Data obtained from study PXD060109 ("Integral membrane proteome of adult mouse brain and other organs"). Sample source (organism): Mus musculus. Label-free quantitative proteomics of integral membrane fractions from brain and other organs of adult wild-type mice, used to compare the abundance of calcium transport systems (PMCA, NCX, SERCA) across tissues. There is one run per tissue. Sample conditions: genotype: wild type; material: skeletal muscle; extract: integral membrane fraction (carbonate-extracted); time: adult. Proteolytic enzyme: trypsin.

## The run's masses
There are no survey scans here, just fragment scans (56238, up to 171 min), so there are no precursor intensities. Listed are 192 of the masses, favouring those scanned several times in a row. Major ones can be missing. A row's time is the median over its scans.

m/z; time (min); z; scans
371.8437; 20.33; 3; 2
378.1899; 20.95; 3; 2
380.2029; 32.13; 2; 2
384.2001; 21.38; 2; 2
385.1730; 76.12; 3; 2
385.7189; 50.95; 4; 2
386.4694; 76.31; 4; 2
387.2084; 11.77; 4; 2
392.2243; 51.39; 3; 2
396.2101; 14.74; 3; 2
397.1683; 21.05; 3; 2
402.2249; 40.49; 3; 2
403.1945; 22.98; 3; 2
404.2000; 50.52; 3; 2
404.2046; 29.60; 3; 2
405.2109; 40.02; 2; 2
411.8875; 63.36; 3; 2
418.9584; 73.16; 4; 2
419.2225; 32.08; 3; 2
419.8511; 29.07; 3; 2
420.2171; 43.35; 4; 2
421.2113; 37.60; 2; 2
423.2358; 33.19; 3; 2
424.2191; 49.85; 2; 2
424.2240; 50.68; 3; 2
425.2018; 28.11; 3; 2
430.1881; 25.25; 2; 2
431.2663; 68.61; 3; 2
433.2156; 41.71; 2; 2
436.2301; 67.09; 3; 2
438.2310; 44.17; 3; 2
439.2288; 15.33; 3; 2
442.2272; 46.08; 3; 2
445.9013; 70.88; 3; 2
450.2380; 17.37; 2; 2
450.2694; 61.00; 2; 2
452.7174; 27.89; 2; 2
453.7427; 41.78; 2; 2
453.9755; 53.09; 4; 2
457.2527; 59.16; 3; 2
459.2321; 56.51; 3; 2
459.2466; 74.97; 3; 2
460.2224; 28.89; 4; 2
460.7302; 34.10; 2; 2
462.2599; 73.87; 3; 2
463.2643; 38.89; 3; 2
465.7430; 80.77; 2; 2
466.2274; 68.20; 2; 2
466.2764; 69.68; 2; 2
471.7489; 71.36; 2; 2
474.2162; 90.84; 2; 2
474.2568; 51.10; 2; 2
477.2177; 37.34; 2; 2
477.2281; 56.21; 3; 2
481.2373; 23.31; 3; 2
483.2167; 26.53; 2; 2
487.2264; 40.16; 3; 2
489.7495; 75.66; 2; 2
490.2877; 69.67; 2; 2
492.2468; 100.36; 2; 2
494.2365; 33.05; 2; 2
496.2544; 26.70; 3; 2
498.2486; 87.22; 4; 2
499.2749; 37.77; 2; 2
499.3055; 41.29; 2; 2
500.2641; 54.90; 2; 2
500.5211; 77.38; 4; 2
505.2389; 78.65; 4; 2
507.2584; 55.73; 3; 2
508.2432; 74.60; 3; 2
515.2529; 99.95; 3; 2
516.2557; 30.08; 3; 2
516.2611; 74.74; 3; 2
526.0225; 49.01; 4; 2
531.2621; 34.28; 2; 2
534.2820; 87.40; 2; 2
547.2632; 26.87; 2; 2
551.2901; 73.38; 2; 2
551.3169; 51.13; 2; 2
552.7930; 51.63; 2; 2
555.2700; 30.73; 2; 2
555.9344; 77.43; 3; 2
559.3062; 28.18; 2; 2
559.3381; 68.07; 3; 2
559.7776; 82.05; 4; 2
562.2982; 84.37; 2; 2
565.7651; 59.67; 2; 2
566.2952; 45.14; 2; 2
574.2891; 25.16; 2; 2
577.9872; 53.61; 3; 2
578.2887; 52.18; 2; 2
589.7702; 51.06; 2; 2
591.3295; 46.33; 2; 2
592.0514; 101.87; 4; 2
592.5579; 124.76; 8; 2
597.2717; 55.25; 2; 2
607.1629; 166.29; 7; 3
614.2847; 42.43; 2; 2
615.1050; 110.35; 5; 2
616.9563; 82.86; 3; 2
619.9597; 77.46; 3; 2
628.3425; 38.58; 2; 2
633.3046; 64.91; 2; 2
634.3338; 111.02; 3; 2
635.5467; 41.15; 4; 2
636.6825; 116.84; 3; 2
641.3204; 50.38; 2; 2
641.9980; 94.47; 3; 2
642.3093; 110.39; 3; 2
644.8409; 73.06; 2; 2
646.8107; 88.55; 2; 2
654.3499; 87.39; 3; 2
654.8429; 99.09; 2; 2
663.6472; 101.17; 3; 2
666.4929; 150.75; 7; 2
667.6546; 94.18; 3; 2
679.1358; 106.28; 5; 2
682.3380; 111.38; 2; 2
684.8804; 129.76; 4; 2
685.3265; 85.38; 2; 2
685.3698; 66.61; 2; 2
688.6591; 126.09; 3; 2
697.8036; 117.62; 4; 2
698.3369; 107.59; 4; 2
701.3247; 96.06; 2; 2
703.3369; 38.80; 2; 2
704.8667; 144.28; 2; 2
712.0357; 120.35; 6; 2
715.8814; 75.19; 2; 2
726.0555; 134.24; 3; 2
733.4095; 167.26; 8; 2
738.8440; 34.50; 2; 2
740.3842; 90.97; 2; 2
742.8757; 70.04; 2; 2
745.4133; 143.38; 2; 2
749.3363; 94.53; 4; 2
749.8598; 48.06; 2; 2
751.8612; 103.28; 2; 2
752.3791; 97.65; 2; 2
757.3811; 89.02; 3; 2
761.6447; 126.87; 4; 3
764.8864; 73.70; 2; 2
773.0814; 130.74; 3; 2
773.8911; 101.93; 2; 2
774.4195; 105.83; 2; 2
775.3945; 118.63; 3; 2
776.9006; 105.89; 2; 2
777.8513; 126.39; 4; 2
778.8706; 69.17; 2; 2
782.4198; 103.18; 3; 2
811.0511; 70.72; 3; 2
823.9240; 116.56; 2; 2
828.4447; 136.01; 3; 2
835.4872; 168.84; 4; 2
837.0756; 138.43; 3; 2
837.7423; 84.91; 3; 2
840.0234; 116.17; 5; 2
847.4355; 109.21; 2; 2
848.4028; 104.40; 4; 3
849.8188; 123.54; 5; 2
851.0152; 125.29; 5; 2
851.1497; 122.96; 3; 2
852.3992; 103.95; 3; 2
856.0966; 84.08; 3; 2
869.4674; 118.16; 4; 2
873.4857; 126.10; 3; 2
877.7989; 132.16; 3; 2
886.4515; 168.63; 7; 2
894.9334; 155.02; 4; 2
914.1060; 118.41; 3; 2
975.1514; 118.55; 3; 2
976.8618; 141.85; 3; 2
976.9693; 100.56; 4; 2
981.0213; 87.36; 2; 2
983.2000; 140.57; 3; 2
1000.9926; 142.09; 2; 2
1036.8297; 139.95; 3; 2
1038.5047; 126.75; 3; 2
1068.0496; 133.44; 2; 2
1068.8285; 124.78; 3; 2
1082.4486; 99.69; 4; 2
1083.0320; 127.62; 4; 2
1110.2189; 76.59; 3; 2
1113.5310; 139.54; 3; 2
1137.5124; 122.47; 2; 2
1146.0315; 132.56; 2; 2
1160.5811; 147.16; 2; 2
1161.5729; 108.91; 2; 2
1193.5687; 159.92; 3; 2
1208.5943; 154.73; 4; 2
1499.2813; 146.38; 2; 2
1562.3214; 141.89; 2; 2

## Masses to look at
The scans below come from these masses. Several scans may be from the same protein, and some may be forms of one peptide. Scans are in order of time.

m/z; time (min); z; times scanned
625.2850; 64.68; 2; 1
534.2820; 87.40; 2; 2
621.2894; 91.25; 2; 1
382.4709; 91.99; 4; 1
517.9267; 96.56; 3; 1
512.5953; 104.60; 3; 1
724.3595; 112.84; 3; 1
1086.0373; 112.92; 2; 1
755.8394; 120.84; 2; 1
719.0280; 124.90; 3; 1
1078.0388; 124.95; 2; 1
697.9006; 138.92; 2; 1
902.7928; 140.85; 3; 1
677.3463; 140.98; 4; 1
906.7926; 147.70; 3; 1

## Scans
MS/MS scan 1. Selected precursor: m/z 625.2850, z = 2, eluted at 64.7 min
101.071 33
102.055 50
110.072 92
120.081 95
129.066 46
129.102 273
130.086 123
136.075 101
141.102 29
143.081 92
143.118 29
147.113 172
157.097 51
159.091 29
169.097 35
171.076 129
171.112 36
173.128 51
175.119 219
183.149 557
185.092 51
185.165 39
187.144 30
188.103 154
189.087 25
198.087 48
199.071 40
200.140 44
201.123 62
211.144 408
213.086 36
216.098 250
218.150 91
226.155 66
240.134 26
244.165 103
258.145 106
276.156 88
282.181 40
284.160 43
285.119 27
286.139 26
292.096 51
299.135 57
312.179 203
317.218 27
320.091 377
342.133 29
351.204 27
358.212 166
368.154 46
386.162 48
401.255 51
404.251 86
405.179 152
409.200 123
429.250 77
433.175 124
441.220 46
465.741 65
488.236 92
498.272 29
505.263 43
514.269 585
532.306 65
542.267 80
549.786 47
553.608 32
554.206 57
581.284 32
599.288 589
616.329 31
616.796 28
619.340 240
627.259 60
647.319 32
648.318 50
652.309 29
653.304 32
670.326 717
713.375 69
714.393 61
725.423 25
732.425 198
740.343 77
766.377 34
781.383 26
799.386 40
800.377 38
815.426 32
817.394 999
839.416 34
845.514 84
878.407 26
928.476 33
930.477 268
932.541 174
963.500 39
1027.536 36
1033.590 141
Annotation: 175.119 y1 +R, 312.179 y2 +H, 441.220 y3 +E, 542.267 y4 +T, 599.288 y5 +G, 670.326 y6 +A, 817.394 y7 +F, 409.200 y7++, 930.477 y8 +L, 465.741 y8++, 1027.536 y9 +P, 514.269 y9++, 549.786 y10++ +A, 320.091 b3 +C[+47.9847]AP, 433.175 b4 +L, 581.284 y5-H2O, 652.309 y6-H2O, 653.304 y6-NH3, 799.386 y7-H2O, 505.263 y9-H2O++, 292.096 a3, 405.179 a4, 101.071 AG-CO internal, 129.066 AG internal, 141.102 AP-CO internal, 169.097 AP internal, 183.149 PL-CO internal, 211.144 PL internal, 282.181 APL internal, 358.212 PLF internal, 368.154 TEH internal, 429.250 APLF internal, 102.055 imm(E), 110.072 imm(H), 120.081 imm(F)
Call: C[+47.9847]APLFAGTEHR
Estimated confidence: highly likely, 90%
Protein: Ryanodine receptor 1 (Ryr1, E9PZQ0)

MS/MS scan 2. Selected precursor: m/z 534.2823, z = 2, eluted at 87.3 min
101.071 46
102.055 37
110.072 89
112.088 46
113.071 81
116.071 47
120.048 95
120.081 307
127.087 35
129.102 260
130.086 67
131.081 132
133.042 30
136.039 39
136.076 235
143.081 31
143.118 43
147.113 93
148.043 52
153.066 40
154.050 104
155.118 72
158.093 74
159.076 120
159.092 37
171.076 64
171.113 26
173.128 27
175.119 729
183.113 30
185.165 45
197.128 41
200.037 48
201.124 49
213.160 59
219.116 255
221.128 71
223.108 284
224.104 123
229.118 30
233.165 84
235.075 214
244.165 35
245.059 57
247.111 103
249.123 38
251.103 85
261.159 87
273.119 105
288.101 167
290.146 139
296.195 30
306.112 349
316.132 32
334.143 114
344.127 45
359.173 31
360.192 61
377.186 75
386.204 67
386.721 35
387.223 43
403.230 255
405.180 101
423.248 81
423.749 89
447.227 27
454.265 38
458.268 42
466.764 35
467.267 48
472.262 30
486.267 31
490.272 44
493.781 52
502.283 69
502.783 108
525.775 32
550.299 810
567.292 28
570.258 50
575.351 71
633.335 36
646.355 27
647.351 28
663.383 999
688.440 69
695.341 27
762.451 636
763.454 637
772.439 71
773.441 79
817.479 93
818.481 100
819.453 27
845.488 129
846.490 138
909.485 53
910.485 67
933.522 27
Annotation: 175.119 y1 +R, 290.146 y2 +D, 403.230 y3 +L, 550.299 y4 +F, 663.383 y5 +L, 762.451 y6 +V, 909.485 y7 +M[+15.9949], 159.076 b2 +AS, 306.112 b3 +M[+15.9949], 405.180 b4 +V, 158.093 y1-NH3, 273.119 y2-NH3, 386.204 y3-NH3, 646.355 y5-NH3, 845.488 y7-CH4SO, 288.101 b3-H2O, 454.265 b5-CH4SO, 131.081 a2, 377.186 a4, 502.283 precursor-CH4SO++, 185.165 VL-CO internal, 201.124 LD-CO internal, 213.160 VL internal, 219.116 M[+15.9949]V-CO internal, 229.118 LD internal, 233.165 LF-CO internal, 235.075 SM[+15.9949] internal, 247.111 M[+15.9949]V internal, 261.159 LF internal, 316.132 SM[+15.9949]V-H2O internal, 334.143 SM[+15.9949]V internal, 447.227 SM[+15.9949]VL internal, 112.088 imm(R-NH3), 120.081 imm(F), 846.490 y7-CH4SO 13C
Call: ASM[+15.9949]VLFLDR
Estimated confidence: almost certain, 99%
Protein: Ryanodine receptor 1 (Ryr1, E9PZQ0)

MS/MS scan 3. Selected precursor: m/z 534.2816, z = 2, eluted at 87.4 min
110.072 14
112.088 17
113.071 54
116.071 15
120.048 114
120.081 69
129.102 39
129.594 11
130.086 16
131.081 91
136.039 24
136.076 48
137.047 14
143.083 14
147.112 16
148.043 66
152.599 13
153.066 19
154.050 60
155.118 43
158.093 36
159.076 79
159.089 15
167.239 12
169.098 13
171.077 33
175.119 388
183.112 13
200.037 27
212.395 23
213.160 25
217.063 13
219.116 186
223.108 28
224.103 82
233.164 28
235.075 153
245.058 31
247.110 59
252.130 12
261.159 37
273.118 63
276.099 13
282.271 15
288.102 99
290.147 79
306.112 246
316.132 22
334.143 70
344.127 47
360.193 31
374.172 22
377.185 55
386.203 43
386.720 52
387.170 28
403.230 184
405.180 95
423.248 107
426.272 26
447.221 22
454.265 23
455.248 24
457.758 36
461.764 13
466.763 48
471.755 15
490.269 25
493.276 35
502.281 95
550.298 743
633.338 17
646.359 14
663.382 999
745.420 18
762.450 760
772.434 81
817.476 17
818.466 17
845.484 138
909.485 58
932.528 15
The same precursor as scan 2 and at about the same time. Shared peaks include scan 2's b4, y1, y2, y3, y4, y5, y6 and y7.
Annotation: 175.119 y1 +R, 290.147 y2 +D, 403.230 y3 +L, 550.298 y4 +F, 663.382 y5 +L, 762.450 y6 +V, 909.485 y7 +M[+15.9949], 455.248 y7++, 159.076 b2 +AS, 306.112 b3 +M[+15.9949], 405.180 b4 +V, 158.093 y1-NH3, 273.118 y2-NH3, 386.203 y3-NH3, 646.359 y5-NH3, 745.420 y6-NH3, 845.484 y7-CH4SO, 423.248 y7-CH4SO++, 288.102 b3-H2O, 387.170 b4-H2O, 454.265 b5-CH4SO, 131.081 a2, 377.185 a4, 502.281 precursor-CH4SO++, 213.160 VL internal, 217.063 SM[+15.9949]-H2O internal, 219.116 M[+15.9949]V-CO internal, 233.164 LF-CO internal, 235.075 SM[+15.9949] internal, 247.110 M[+15.9949]V internal, 261.159 LF internal, 316.132 SM[+15.9949]V-H2O internal, 334.143 SM[+15.9949]V internal, 360.193 M[+15.9949]VL internal, 112.088 imm(R-NH3), 120.081 imm(F)
Call: ASM[+15.9949]VLFLDR
Estimated confidence: almost certain, 99%
Protein: Ryanodine receptor 1 (Ryr1, E9PZQ0)

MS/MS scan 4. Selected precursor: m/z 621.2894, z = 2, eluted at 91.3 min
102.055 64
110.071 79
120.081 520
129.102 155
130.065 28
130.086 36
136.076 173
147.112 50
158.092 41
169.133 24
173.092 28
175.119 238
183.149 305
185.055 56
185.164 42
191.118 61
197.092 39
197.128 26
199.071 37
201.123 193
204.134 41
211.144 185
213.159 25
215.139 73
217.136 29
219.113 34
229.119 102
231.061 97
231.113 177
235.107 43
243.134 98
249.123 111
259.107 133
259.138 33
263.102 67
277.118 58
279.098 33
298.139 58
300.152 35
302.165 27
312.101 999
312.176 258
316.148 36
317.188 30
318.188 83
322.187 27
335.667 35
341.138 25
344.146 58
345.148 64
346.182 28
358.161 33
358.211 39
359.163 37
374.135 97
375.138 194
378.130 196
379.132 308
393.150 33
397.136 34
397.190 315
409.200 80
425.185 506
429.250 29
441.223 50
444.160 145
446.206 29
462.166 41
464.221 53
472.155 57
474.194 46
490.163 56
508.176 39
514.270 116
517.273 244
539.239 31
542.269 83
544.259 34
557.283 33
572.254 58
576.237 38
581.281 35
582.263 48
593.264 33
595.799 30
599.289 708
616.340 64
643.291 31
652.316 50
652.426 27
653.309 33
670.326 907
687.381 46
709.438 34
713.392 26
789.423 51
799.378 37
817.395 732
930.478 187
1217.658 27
Compared with scan 1, the neutral mass is about 7.99 Da lighter. Shared peaks include that scan's y3, y4, y5, y6, y7, y7++, y8 and y9++. Shifted by that mass: scan 1's b3 to 312.101, b4 to 425.185.
Annotation: 175.119 y1 +R, 312.176 y2 +H, 441.223 y3 +E, 542.269 y4 +T, 599.289 y5 +G, 670.326 y6 +A, 335.667 y6++, 817.395 y7 +F, 409.200 y7++, 930.478 y8 +L, 514.270 y9++ +P, 312.101 b3 +C[+39.9949]AP, 425.185 b4 +L, 572.254 b5 +F, 643.291 b6 +A, 158.092 y1-NH3, 581.281 y5-H2O, 582.263 y5-NH3, 652.316 y6-H2O, 799.378 y7-H2O, 397.190 a4, 544.259 a5, 183.149 PL-CO internal, 191.118 FA-CO internal, 211.144 PL internal, 219.113 FA internal, 358.211 PLF internal, 429.250 APLF internal, 102.055 imm(E), 110.071 imm(H), 120.081 imm(F)
Call: C[+39.9949]APLFAGTEHR
Estimated confidence: more likely than not, 75%
Protein: Ryanodine receptor 1 (Ryr1, E9PZQ0), if the peptide is right

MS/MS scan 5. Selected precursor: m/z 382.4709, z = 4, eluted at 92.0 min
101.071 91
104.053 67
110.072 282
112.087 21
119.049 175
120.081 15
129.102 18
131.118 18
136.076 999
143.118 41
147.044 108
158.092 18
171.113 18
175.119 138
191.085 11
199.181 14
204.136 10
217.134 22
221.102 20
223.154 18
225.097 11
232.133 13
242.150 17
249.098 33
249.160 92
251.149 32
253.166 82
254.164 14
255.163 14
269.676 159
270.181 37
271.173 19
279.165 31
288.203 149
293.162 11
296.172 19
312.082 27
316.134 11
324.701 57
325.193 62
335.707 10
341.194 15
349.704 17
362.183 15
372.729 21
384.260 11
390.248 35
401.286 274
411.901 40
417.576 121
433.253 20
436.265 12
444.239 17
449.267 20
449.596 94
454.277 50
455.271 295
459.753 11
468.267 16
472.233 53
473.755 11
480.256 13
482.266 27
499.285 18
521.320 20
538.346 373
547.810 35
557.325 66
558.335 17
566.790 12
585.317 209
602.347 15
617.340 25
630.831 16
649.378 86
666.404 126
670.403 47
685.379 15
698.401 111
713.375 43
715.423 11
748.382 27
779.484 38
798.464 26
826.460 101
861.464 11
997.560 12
Annotation: 175.119 y1 +R, 288.203 y2 +L, 401.286 y3 +L, 538.346 y4 +H, 269.676 y4++, 666.404 y5 +Q, 779.484 y6 +L, 390.248 y6++, 997.560 y8 +SM, 499.285 y8++, 547.810 y9++ +P, 417.576 y10+++ +R, 455.271 y11+++ +I, 433.253 b3 +YIR, 217.134 b3++, 617.340 b5 +PS, 748.382 b6 +M, 861.464 b7 +L, 158.092 y1-NH3, 271.173 y2-NH3, 384.260 y3-NH3, 521.320 y4-NH3, 649.378 y5-NH3, 325.193 y5-NH3++, 249.160 a2, 223.154 HL-CO internal, 242.150 LQ internal, 251.149 HL internal, 316.134 PSM internal, 341.194 RPS internal, 454.277 IRPS internal, 472.233 RPSM internal, 101.071 imm(Q), 104.053 imm(M), 110.072 imm(H), 112.087 imm(R-NH3), 136.076 imm(Y)
Call: YIRPSMLQHLLR
Estimated confidence: almost certain, 99%
Protein: Ryanodine receptor 1 (Ryr1, E9PZQ0)

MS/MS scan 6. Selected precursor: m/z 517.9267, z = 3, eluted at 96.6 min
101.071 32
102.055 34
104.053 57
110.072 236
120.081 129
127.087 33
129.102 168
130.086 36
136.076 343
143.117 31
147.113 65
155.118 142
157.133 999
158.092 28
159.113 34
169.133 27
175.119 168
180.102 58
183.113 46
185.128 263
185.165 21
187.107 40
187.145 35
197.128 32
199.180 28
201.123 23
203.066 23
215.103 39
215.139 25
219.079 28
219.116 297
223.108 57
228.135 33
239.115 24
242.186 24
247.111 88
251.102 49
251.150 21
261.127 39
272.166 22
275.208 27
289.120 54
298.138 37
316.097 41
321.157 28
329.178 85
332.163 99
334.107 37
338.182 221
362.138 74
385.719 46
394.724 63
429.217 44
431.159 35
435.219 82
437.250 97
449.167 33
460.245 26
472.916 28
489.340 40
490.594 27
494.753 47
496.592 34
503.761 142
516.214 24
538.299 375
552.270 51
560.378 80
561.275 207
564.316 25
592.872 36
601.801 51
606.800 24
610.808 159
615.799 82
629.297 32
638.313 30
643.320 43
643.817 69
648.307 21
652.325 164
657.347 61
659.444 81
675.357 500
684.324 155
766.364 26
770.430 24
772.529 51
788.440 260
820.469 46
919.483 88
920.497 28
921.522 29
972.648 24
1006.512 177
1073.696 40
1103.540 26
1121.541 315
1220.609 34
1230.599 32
Annotation: 175.119 y1 +R, 338.182 y2 +Y, 437.250 y3 +V, 538.299 y4 +T, 675.357 y5 +H, 788.440 y6 +L, 394.724 y6++, 919.483 y7 +M, 460.245 y7++, 1006.512 y8 +S, 503.761 y8++, 1121.541 y9 +D, 561.275 y9++, 1220.609 y10 +V, 610.808 y10++, 684.324 y11++ +M[+15.9949], 185.128 b2 +AI, 332.163 b3 +M[+15.9949], 158.092 y1-NH3, 321.157 y2-NH3, 657.347 y5-H2O, 329.178 y5-H2O++, 770.430 y6-H2O, 385.719 y6-H2O++, 494.753 y8-H2O++, 1103.540 y9-H2O, 552.270 y9-H2O++, 601.801 y10-H2O++, 652.325 y11-CH4SO++, 157.133 a2, 496.592 precursor-CH4SO+++, 183.113 TV-H2O internal, 187.107 VD-CO internal, 201.123 TV internal, 203.066 DS internal, 215.103 VD internal, 219.079 SM internal, 219.116 M[+15.9949]V-CO internal, 239.115 HT internal, 247.111 M[+15.9949]V internal, 251.150 LH internal, 261.127 IM[+15.9949] internal, 316.097 DSM-H2O internal, 334.107 DSM internal, 362.138 M[+15.9949]VD internal, 449.167 M[+15.9949]VDS internal, 104.053 imm(M), 110.072 imm(H), 136.076 imm(Y)
Call: AIM[+15.9949]VDSMLHTVYR
Estimated confidence: almost certain, 99%
Protein: Ryanodine receptor 1 (Ryr1, E9PZQ0)

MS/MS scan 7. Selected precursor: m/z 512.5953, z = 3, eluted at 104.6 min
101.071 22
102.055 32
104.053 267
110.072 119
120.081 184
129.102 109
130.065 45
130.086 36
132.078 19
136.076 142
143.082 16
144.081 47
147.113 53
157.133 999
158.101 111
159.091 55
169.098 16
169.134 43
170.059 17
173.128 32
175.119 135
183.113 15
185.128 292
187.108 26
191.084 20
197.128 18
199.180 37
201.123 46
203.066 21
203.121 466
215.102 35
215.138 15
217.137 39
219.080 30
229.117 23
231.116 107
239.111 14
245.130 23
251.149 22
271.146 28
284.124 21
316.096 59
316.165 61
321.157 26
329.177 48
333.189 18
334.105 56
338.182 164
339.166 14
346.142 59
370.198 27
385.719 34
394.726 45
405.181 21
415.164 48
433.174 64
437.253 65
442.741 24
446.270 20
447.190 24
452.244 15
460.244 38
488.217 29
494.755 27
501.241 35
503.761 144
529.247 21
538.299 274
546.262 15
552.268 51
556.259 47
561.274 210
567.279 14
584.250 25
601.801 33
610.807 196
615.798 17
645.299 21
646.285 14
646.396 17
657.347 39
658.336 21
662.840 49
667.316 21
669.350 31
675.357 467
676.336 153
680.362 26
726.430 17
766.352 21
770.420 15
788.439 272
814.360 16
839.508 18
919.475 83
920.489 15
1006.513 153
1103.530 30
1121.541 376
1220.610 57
Against scan 6, the neutral mass is about 15.99 Da lighter. Recurring here: scan 6's y7, y7++, y8, y8++, y9, y9++, y10 and y10++. Shifted by that mass: scan 6's b3 to 316.165.
Annotation: 175.119 y1 +R, 338.182 y2 +Y, 437.253 y3 +V, 538.299 y4 +T, 675.357 y5 +H, 788.439 y6 +L, 394.726 y6++, 919.475 y7 +M, 460.244 y7++, 1006.513 y8 +S, 503.761 y8++, 1121.541 y9 +D, 561.274 y9++, 1220.610 y10 +V, 610.807 y10++, 185.128 b2 +AI, 316.165 b3 +M, 321.157 y2-NH3, 657.347 y5-H2O, 658.336 y5-NH3, 329.177 y5-H2O++, 385.719 y6-H2O++, 494.755 y8-H2O++, 1103.530 y9-H2O, 552.268 y9-H2O++, 601.801 y10-H2O++, 667.316 y11-H2O++, 157.133 a2, 173.128 TV-CO internal, 183.113 TV-H2O internal, 187.108 VD-CO internal, 191.084 SM-CO internal, 201.123 TV internal, 203.066 DS internal, 203.121 MV-CO internal, 215.102 VD internal, 217.137 IM-CO internal, 219.080 SM internal, 231.116 MV internal, 245.130 IM internal, 251.149 LH internal, 316.096 DSM-H2O internal, 334.105 DSM internal, 346.142 MVD internal, 433.174 MVDS internal, 447.190 DSML internal, 501.241 HTVY internal, 104.053 imm(M), 110.072 imm(H), 136.076 imm(Y)
Call: AIMVDSMLHTVYR
Estimated confidence: almost certain, 99%
Protein: Ryanodine receptor 1 (Ryr1, E9PZQ0)

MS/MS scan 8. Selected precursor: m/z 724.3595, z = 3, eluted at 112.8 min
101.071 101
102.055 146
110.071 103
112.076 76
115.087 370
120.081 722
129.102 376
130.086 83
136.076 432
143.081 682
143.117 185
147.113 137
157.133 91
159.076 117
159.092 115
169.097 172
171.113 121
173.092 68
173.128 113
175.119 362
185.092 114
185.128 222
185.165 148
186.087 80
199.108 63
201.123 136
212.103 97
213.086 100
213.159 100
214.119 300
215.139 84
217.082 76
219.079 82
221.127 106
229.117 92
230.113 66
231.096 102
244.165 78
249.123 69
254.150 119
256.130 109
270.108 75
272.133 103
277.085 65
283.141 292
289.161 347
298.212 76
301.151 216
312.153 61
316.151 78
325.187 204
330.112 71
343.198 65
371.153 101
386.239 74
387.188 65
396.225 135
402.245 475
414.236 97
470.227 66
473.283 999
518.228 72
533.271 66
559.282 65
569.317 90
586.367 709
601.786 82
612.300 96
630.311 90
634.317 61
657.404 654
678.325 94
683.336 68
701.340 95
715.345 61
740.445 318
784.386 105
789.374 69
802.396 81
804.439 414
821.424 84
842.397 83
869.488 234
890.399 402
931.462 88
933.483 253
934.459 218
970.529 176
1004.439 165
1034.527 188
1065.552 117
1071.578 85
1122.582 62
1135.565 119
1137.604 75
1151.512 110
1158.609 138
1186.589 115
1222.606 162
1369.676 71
Annotation: 175.119 y1 +R, 289.161 y2 +N, 402.245 y3 +L, 473.283 y4 +A, 586.367 y5 +L, 657.404 y6 +A, 804.439 y7 +M[+15.9949], 933.483 y8 +E, 1034.527 y9 +T, 1222.606 y11 +ST, 1369.676 y12 +F, 143.081 b2 +AA, 214.119 b3 +A, 301.151 b4 +S, 414.236 b5 +L, 630.311 b7 +DT, 701.340 b8 +A, 802.396 b9 +T, 272.133 y2-NH3, 740.445 y7-CH4SO, 869.488 y8-CH4SO, 970.529 y9-CH4SO, 1071.578 y10-CH4SO, 559.282 y10-H2O++, 1158.609 y11-CH4SO, 283.141 b4-H2O, 396.225 b5-H2O, 612.300 b7-H2O, 683.336 b8-H2O, 784.386 b9-H2O, 931.462 b10-H2O, 115.087 a2, 386.239 a5, 157.133 AL-CO internal, 159.076 AS internal, 173.092 TA internal, 173.128 SL-CO internal, 185.128 AL internal, 201.123 SL internal, 212.103 AAS-H2O internal, 213.086 TE-H2O internal, 217.082 DT internal, 219.079 M[+15.9949]A internal, 221.127 TF-CO internal, 229.117 LD internal, 230.113 AAS internal, 231.096 TE internal, 249.123 TF internal, 277.085 EM[+15.9949] internal, 298.212 LAL internal, 316.151 SLD internal, 343.198 AASL internal, 387.188 ASLD internal, 102.055 imm(E), 120.081 imm(F)
Call: AAASLDTATFSTTEM[+15.9949]ALALNR
Estimated confidence: almost certain, 99%
Protein: Ryanodine receptor 1 (Ryr1, E9PZQ0)

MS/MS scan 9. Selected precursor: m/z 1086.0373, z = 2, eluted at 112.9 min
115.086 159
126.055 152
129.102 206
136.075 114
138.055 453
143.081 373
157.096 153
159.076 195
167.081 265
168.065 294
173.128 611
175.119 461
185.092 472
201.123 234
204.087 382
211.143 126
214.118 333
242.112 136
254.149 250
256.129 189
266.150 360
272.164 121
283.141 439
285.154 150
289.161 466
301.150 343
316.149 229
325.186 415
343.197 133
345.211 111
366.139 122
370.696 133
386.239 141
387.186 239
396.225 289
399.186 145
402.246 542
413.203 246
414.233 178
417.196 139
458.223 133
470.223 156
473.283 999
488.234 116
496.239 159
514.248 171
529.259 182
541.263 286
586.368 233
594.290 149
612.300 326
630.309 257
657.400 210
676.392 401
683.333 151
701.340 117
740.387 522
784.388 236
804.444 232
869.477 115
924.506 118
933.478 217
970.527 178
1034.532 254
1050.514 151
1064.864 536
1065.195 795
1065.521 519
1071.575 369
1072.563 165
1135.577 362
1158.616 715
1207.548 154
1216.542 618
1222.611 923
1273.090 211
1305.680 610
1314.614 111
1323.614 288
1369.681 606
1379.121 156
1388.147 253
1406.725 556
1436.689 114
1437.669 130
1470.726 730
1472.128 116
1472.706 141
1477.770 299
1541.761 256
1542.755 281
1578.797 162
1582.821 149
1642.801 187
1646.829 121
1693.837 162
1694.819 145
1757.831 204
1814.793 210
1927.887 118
The same neutral mass as scan 8, in a different charge state and at about the same time. The peaks in common include that scan's y4, y5, y6, y7, y8, y9, y11 and y12.
Annotation: 175.119 y1 +R, 289.161 y2 +N, 402.246 y3 +L, 473.283 y4 +A, 586.368 y5 +L, 657.400 y6 +A, 804.444 y7 +M[+15.9949], 933.478 y8 +E, 1034.532 y9 +T, 1135.577 y10 +T, 1222.611 y11 +S, 1369.681 y12 +F, 1470.726 y13 +T, 1541.761 y14 +A, 1642.801 y15 +T, 1757.831 y16 +D, 1050.514 y20++, 143.081 b2 +AA, 214.118 b3 +A, 301.150 b4 +S, 414.233 b5 +L, 529.259 b6 +D, 630.309 b7 +T, 701.340 b8 +A, 970.527 y9-CH4SO, 1071.575 y10-CH4SO, 1158.616 y11-CH4SO, 1305.680 y12-CH4SO, 1406.725 y13-CH4SO, 1477.770 y14-CH4SO, 1693.837 y16-CH4SO, 283.141 b4-H2O, 396.225 b5-H2O, 612.300 b7-H2O, 683.333 b8-H2O, 784.388 b9-H2O, 115.086 a2, 386.239 a5, 316.149 SLD internal, 343.197 AASL internal, 387.186 ASLD internal, 417.196 SLDT internal, 1542.755 y14 13C
Call: AAASLDTATFSTTEM[+15.9949]ALALNR
Estimated confidence: almost certain, 99%
Protein: Ryanodine receptor 1 (Ryr1, E9PZQ0)

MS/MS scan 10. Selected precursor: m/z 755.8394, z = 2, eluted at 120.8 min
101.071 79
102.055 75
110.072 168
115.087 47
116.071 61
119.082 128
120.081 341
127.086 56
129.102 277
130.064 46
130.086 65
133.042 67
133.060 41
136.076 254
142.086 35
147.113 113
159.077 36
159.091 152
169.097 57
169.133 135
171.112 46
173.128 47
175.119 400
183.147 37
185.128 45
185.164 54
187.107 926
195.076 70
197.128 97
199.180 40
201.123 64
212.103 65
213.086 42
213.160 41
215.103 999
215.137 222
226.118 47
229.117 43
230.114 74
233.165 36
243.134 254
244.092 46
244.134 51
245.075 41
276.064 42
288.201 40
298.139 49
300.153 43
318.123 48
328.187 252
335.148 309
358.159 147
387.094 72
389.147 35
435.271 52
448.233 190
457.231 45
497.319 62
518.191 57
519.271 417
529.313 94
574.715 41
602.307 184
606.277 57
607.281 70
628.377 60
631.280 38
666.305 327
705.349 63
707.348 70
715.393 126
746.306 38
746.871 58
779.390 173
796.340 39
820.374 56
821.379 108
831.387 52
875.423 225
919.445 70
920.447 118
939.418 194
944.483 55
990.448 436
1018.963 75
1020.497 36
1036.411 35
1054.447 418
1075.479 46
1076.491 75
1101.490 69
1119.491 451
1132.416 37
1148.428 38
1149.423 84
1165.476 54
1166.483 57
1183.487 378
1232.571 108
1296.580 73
Annotation: 175.119 y1 +R, 335.148 y2 +C[+57.0215], 448.233 y3 +L, 519.271 y4 +A, 666.305 y5 +M[+15.9949], 779.390 y6 +L, 939.418 y7 +C[+57.0215], 1054.447 y8 +D, 1183.487 y9 +E, 1296.580 y10 +I, 215.103 b2 +DV, 328.187 b3 +I, 457.231 b4 +E, 318.123 y2-NH3, 602.307 y5-CH4SO, 715.393 y6-CH4SO, 875.423 y7-CH4SO, 990.448 y8-CH4SO, 1119.491 y9-CH4SO, 1165.476 y9-H2O, 1232.571 y10-CH4SO, 187.107 a2, 185.128 AL internal, 185.164 VI-CO internal, 213.160 VI internal, 215.137 IE-CO internal, 243.134 IE internal, 245.075 ED internal, 276.064 DC[+57.0215] internal, 358.159 IED internal, 389.147 DC[+57.0215]L internal, 518.191 IEDC[+57.0215] internal, 102.055 imm(E), 133.042 imm(C(cam)), 1166.483 y9-H2O 13C
Call: DVIEDC[+57.0215]LM[+15.9949]ALC[+57.0215]R
Estimated confidence: almost certain, 99%
Protein: Ryanodine receptor 1 (Ryr1, E9PZQ0)
Looks chimeric with: NPDFHGYDSDPVVDVWNMR [z=3] - 212.103 b2, 705.349 y5, 820.374 y6, 919.445 y7, 1148.428 b10

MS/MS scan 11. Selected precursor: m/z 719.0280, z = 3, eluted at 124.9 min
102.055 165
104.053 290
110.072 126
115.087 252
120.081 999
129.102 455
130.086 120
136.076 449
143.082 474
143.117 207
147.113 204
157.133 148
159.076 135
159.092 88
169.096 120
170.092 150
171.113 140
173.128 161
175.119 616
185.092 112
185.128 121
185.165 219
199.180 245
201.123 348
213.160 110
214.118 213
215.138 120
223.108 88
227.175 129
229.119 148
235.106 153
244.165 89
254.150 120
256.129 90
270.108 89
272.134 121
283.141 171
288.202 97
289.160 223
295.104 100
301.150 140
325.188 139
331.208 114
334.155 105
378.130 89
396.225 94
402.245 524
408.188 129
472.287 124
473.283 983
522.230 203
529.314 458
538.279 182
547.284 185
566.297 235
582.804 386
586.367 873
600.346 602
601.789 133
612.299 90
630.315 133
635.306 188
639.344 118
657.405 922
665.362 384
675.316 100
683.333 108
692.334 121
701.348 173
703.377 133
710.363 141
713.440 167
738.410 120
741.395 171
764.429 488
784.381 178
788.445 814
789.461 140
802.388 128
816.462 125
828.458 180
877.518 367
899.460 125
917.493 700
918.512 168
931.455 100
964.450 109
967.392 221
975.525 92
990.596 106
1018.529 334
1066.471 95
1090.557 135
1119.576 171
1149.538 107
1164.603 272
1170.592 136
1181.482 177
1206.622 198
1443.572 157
Against scan 8, the neutral mass is about 15.99 Da lighter. Shared peaks include scan 8's b8, b9, y1, y2, y3, y4, y5 and y6. Moved by the same mass: scan 8's y7 to 788.445, y8 to 917.493, y9 to 1018.529, y11 to 1206.622.
Annotation: 175.119 y1 +R, 289.160 y2 +N, 402.245 y3 +L, 473.283 y4 +A, 586.367 y5 +L, 657.405 y6 +A, 788.445 y7 +M, 917.493 y8 +E, 1018.529 y9 +T, 1119.576 y10 +T, 1206.622 y11 +S, 143.082 b2 +AA, 214.118 b3 +A, 301.150 b4 +S, 630.315 b7 +LDT, 701.348 b8 +A, 802.388 b9 +T, 272.134 y2-NH3, 283.141 b4-H2O, 396.225 b5-H2O, 612.299 b7-H2O, 683.333 b8-H2O, 784.381 b9-H2O, 931.455 b10-H2O, 115.087 a2, 157.133 AL-CO internal, 159.076 AS internal, 173.128 SL-CO internal, 185.128 AL internal, 201.123 SL internal, 229.119 LD internal, 235.106 FS internal, 102.055 imm(E), 104.053 imm(M), 120.081 imm(F)
Call: AAASLDTATFSTTEMALALNR
Estimated confidence: almost certain, 99%
Protein: Ryanodine receptor 1 (Ryr1, E9PZQ0)
Looks chimeric with: GITSRPEPPSAAILVVYLDR [z=3] - 171.113 b2, 566.297 y4, 665.362 y5, 764.429 y6, 877.518 y7, 990.596 y8, 1164.603 b12

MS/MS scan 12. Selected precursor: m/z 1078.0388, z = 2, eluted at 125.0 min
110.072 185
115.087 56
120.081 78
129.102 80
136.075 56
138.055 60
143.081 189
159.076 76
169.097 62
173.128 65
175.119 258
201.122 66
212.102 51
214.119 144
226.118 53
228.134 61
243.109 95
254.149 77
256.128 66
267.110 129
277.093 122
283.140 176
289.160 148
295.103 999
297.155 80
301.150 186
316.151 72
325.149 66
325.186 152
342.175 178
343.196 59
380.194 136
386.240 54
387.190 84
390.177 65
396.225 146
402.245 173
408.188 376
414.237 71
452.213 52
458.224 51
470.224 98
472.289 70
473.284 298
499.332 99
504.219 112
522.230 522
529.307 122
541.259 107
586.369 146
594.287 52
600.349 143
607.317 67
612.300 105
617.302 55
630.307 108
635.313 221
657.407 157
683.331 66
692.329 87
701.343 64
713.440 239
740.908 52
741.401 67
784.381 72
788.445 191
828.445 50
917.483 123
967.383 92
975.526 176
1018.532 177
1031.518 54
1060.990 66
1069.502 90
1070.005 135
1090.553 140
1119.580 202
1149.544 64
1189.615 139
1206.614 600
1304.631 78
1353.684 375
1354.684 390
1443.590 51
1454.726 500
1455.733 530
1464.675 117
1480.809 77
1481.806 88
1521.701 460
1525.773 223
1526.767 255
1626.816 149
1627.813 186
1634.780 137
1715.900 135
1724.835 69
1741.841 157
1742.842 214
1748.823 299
Same neutral mass as scan 11, in a different charge state and at about the same time. Recurring here: that scan's y4, y5, y6, y7, y8, y9, y10 and y11.
Annotation: 175.119 y1 +R, 289.160 y2 +N, 402.245 y3 +L, 473.284 y4 +A, 586.369 y5 +L, 657.407 y6 +A, 788.445 y7 +M, 917.483 y8 +E, 1018.532 y9 +T, 1119.580 y10 +T, 1206.614 y11 +S, 1353.684 y12 +F, 1454.726 y13 +T, 1525.773 y14 +A, 1626.816 y15 +T, 1741.841 y16 +D, 143.081 b2 +AA, 214.119 b3 +A, 301.150 b4 +S, 414.237 b5 +L, 630.307 b7 +DT, 701.343 b8 +A, 1724.835 y16-NH3, 283.140 b4-H2O, 396.225 b5-H2O, 612.300 b7-H2O, 683.331 b8-H2O, 784.381 b9-H2O, 115.087 a2, 386.240 a5, 316.151 SLD internal, 343.196 AASL internal, 120.081 imm(F), 1354.684 y12 13C, 1455.733 y13 13C, 1526.767 y14 13C, 1627.813 y15 13C, 1742.842 y16 13C
Call: AAASLDTATFSTTEMALALNR
Estimated confidence: almost certain, 99%
Protein: Ryanodine receptor 1 (Ryr1, E9PZQ0)

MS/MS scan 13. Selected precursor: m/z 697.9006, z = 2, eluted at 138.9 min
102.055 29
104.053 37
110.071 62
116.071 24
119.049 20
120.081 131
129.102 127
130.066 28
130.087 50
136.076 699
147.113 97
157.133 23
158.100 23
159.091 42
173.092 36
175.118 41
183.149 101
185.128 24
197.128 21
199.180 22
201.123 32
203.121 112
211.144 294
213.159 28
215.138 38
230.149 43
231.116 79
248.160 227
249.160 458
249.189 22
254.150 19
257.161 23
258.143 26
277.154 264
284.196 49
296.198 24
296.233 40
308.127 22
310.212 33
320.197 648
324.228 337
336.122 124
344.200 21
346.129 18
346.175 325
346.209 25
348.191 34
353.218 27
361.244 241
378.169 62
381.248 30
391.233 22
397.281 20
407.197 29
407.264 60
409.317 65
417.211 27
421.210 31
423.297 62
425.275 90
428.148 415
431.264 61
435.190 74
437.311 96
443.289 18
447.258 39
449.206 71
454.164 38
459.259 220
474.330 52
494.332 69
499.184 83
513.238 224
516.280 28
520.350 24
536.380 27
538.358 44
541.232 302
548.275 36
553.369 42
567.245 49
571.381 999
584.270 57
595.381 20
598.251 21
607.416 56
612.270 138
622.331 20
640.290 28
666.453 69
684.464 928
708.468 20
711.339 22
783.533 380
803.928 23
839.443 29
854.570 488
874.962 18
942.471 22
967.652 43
Annotation: 147.113 y1 +K, 248.160 y2 +T, 361.244 y3 +I, 474.330 y4 +L, 571.381 y5 +P, 684.464 y6 +L, 783.533 y7 +V, 854.570 y8 +A, 967.652 y9 +L, 277.154 b2 +YL, 428.148 b3 +C[+47.9847], 541.232 b4 +L, 612.270 b5 +A, 711.339 b6 +V, 129.102 y1-H2O, 130.087 y1-NH3, 230.149 y2-H2O, 553.369 y5-H2O, 666.453 y6-H2O, 249.160 a2, 513.238 a4, 584.270 a5, 157.133 LA-CO internal, 183.149 LP-CO internal, 185.128 LA internal, 197.128 IT-H2O internal, 211.144 LP internal, 213.159 VL internal, 215.138 IT internal, 284.196 LAV internal, 310.212 VLP internal, 324.228 LPL internal, 336.122 C[+47.9847]LA internal, 378.169 LC[+47.9847]L internal, 381.248 AVLP internal, 397.281 LAVL internal, 423.297 VLPL internal, 425.275 PLIT internal, 435.190 C[+47.9847]LAV internal, 437.311 LPLI internal, 449.206 LC[+47.9847]LA internal, 136.076 imm(Y)
Call: YLC[+47.9847]LAVLPLITK
Estimated confidence: highly likely, 90%
Protein: Ryanodine receptor 1 (Ryr1, E9PZQ0)

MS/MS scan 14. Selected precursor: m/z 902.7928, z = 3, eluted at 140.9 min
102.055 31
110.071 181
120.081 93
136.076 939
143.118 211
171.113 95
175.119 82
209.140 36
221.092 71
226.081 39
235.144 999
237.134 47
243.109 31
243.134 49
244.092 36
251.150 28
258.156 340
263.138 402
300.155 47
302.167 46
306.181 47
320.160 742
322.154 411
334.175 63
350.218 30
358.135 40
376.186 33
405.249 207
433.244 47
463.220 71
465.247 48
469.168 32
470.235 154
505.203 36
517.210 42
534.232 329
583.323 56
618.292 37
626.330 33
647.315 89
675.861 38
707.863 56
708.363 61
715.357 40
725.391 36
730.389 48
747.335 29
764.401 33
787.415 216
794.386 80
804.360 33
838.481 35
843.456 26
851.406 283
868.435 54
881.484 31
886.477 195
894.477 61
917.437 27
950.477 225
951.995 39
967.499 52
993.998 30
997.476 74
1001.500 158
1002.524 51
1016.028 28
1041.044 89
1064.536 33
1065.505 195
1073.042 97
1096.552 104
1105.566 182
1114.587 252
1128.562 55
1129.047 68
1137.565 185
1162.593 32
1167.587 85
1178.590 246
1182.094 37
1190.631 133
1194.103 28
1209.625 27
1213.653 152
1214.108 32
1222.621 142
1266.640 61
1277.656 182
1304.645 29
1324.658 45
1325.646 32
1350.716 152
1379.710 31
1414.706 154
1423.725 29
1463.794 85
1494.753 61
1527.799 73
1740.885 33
Annotation: 175.119 y1 +R, 322.154 y2 +M[+15.9949], 534.232 y4 +PD, 647.315 y5 +L, 794.386 y6 +F, 851.406 y7 +G, 950.477 y8 +V, 1065.505 y9 +D, 1178.590 y10 +L, 1277.656 y11 +V, 1414.706 y12 +H, 707.863 y12++, 1527.799 y13 +L, 764.401 y13++, 894.477 y15++ +FL, 951.995 y16++ +D, 1016.028 y17++ +Q, 1073.042 y18++ +N, 1137.565 y19++ +E, 1194.103 y20++ +I, 1222.621 y21++ +G, 263.138 b2 +VY, 320.160 b3 +G, 433.244 b4 +I, 715.357 b12++, 1266.640 b22++, 258.156 y2-CH4SO, 470.235 y4-CH4SO, 517.210 y4-NH3, 583.323 y5-CH4SO, 730.389 y6-CH4SO, 787.415 y7-CH4SO, 886.477 y8-CH4SO, 1001.500 y9-CH4SO, 1114.587 y10-CH4SO, 1213.653 y11-CH4SO, 1350.716 y12-CH4SO, 675.861 y12-CH4SO++, 1463.794 y13-CH4SO, 1041.044 y18-CH4SO++, 1064.536 y18-NH3++, 1105.566 y19-CH4SO++, 1128.562 y19-H2O++, 1129.047 y19-NH3++, 1214.108 y21-NH3++, 235.144 a2, 405.249 a4, 143.118 GI-CO internal, 171.113 GI internal, 209.140 HV-CO internal, 221.092 YG internal, 226.081 EN-H2O internal, 237.134 HV internal, 243.109 NQ internal, 243.134 IE internal, 244.092 EN internal, 251.150 LH internal, 300.155 GIE internal, 334.175 YGI internal, 350.218 LHV internal, 358.135 NQD internal, 376.186 DFL internal, 463.220 YGIE internal, 465.247 HVLD internal, 505.203 NQDF internal, 102.055 imm(E), 110.071 imm(H), 120.081 imm(F), 136.076 imm(Y), 708.363 y12++ 13C
Call: VYGIENQDFLLHVLDVGFLPDM[+15.9949]R
Estimated confidence: almost certain, 99%
Protein: Ryanodine receptor 1 (Ryr1, E9PZQ0)

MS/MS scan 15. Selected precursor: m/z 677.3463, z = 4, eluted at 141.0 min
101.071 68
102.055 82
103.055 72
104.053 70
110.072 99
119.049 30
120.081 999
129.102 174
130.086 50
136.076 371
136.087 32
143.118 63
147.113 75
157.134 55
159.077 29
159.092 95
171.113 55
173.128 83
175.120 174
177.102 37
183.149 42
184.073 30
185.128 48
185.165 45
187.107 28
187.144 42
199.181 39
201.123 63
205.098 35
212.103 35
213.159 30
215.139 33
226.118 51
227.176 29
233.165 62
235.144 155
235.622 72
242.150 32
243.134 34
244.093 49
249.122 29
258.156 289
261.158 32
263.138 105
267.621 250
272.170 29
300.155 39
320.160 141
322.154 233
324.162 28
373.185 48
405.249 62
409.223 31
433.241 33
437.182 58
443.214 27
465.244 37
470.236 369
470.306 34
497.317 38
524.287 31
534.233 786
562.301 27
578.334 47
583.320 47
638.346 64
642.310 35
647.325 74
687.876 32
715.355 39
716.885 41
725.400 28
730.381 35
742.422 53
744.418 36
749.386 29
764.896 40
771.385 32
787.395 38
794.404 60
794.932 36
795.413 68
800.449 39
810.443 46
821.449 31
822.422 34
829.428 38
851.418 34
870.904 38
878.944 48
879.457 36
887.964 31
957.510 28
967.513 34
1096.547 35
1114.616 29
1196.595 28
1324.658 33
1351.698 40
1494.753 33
Same neutral mass as scan 14, at another charge and at about the same time. Recurring here: that scan's b3, b4, b12++, y1, y2, y4, y5 and y7.
Annotation: 175.120 y1 +R, 322.154 y2 +M[+15.9949], 437.182 y3 +D, 534.233 y4 +P, 267.621 y4++, 647.325 y5 +L, 324.162 y5++, 851.418 y7 +GF, 263.138 b2 +VY, 320.160 b3 +G, 433.241 b4 +I, 715.355 b12++, 764.896 b13++ +V, 821.449 b14++ +L, 878.944 b15++ +D, 258.156 y2-CH4SO, 373.185 y3-CH4SO, 470.236 y4-CH4SO, 235.622 y4-CH4SO++, 583.320 y5-CH4SO, 235.144 a2, 405.249 a4, 143.118 GI-CO internal, 171.113 GI internal, 177.102 GF-CO internal, 185.165 VL-CO internal, 199.181 LL-CO internal, 205.098 GF internal, 213.159 VL internal, 215.139 IE-CO internal, 227.176 LL internal, 233.165 FL-CO internal, 243.134 IE internal, 244.093 EN internal, 261.158 FL internal, 300.155 GIE internal, 465.244 HVLD internal, 101.071 imm(Q), 102.055 imm(E), 104.053 imm(M), 110.072 imm(H), 120.081 imm(F), 136.076 imm(Y)
Call: VYGIENQDFLLHVLDVGFLPDM[+15.9949]R
Estimated confidence: almost certain, 99%
Protein: Ryanodine receptor 1 (Ryr1, E9PZQ0)

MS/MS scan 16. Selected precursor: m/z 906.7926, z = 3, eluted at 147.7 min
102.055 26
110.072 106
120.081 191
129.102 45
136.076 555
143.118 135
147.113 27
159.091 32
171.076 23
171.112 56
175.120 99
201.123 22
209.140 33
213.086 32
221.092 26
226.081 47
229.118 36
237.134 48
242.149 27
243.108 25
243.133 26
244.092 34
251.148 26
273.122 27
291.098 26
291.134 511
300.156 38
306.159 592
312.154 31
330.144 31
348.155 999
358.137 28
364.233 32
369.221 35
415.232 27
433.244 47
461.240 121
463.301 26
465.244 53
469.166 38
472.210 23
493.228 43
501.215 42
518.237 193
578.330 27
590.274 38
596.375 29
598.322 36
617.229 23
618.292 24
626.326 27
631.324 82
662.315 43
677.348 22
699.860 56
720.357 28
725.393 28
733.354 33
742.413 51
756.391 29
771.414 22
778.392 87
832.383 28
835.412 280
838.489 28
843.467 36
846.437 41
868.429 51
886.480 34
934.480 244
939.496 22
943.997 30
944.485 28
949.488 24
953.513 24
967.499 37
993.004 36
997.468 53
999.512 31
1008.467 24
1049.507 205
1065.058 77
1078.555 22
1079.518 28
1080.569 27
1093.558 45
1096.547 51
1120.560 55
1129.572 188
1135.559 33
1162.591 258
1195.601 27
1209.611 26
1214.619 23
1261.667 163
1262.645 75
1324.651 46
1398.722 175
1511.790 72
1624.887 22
Annotation: 175.120 y1 +R, 306.159 y2 +M, 518.237 y4 +PD, 631.324 y5 +L, 778.392 y6 +F, 835.412 y7 +G, 934.480 y8 +V, 1049.507 y9 +D, 1162.591 y10 +L, 1261.667 y11 +V, 1398.722 y12 +H, 699.860 y12++, 1511.790 y13 +L, 1624.887 y14 +L, 886.480 y15++ +F, 943.997 y16++ +D, 1129.572 y19++ +ENQ, 1214.619 y21++ +GI, 291.134 b2 +[+27.9949]-VY, 348.155 b3 +G, 461.240 b4 +I, 832.383 b7 +ENQ, 501.215 y4-NH3, 999.512 y17-NH3++, 1120.560 y19-H2O++, 273.122 b2-H2O, 330.144 b3-H2O, 720.357 b12-H2O++, 433.244 a4, 143.118 GI-CO internal, 171.112 GI internal, 201.123 LD-CO internal, 209.140 HV-CO internal, 213.086 PD internal, 221.092 YG internal, 226.081 EN-H2O internal, 229.118 LD internal, 237.134 HV internal, 243.108 NQ internal, 243.133 IE internal, 244.092 EN internal, 251.148 LH internal, 300.156 GIE internal, 358.137 NQD internal, 364.233 LLH internal, 415.232 GFLP internal, 463.301 LLHV internal, 465.244 HVLD internal, 102.055 imm(E), 110.072 imm(H), 120.081 imm(F), 136.076 imm(Y)
Call: [+27.9949]-VYGIENQDFLLHVLDVGFLPDMR
Estimated confidence: highly likely, 85%
Protein: Ryanodine receptor 1 (Ryr1, E9PZQ0)

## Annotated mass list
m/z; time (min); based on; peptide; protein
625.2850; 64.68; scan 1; C[+47.9847]APLFAGTEHR; Ryr1
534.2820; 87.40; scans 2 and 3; ASM[+15.9949]VLFLDR; Ryr1
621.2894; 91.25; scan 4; C[+39.9949]APLFAGTEHR (uncertain); Ryr1, if the peptide is right
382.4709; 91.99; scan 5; YIRPSMLQHLLR; Ryr1
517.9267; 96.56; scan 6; AIM[+15.9949]VDSMLHTVYR; Ryr1
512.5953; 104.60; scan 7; AIMVDSMLHTVYR; Ryr1
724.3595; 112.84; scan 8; AAASLDTATFSTTEM[+15.9949]ALALNR; Ryr1
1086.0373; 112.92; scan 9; AAASLDTATFSTTEM[+15.9949]ALALNR; Ryr1
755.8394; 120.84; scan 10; DVIEDC[+57.0215]LM[+15.9949]ALC[+57.0215]R; Ryr1
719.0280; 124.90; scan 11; AAASLDTATFSTTEMALALNR; Ryr1
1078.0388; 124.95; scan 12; AAASLDTATFSTTEMALALNR; Ryr1
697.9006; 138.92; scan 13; YLC[+47.9847]LAVLPLITK; Ryr1
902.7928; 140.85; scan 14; VYGIENQDFLLHVLDVGFLPDM[+15.9949]R; Ryr1
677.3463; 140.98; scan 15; VYGIENQDFLLHVLDVGFLPDM[+15.9949]R; Ryr1
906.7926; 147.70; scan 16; [+27.9949]-VYGIENQDFLLHVLDVGFLPDMR; Ryr1

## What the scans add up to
- Scans 1, 2, 3, 5, 6, 7, 8, 9, 10, 11, 12, 13, 14, 15 and 16: 8 peptides of Ryanodine receptor 1 (Ryr1, E9PZQ0). These scans cover residues 2501-2589 and 2602-2625 of its 5035 residues. Scan 4 may belong here too.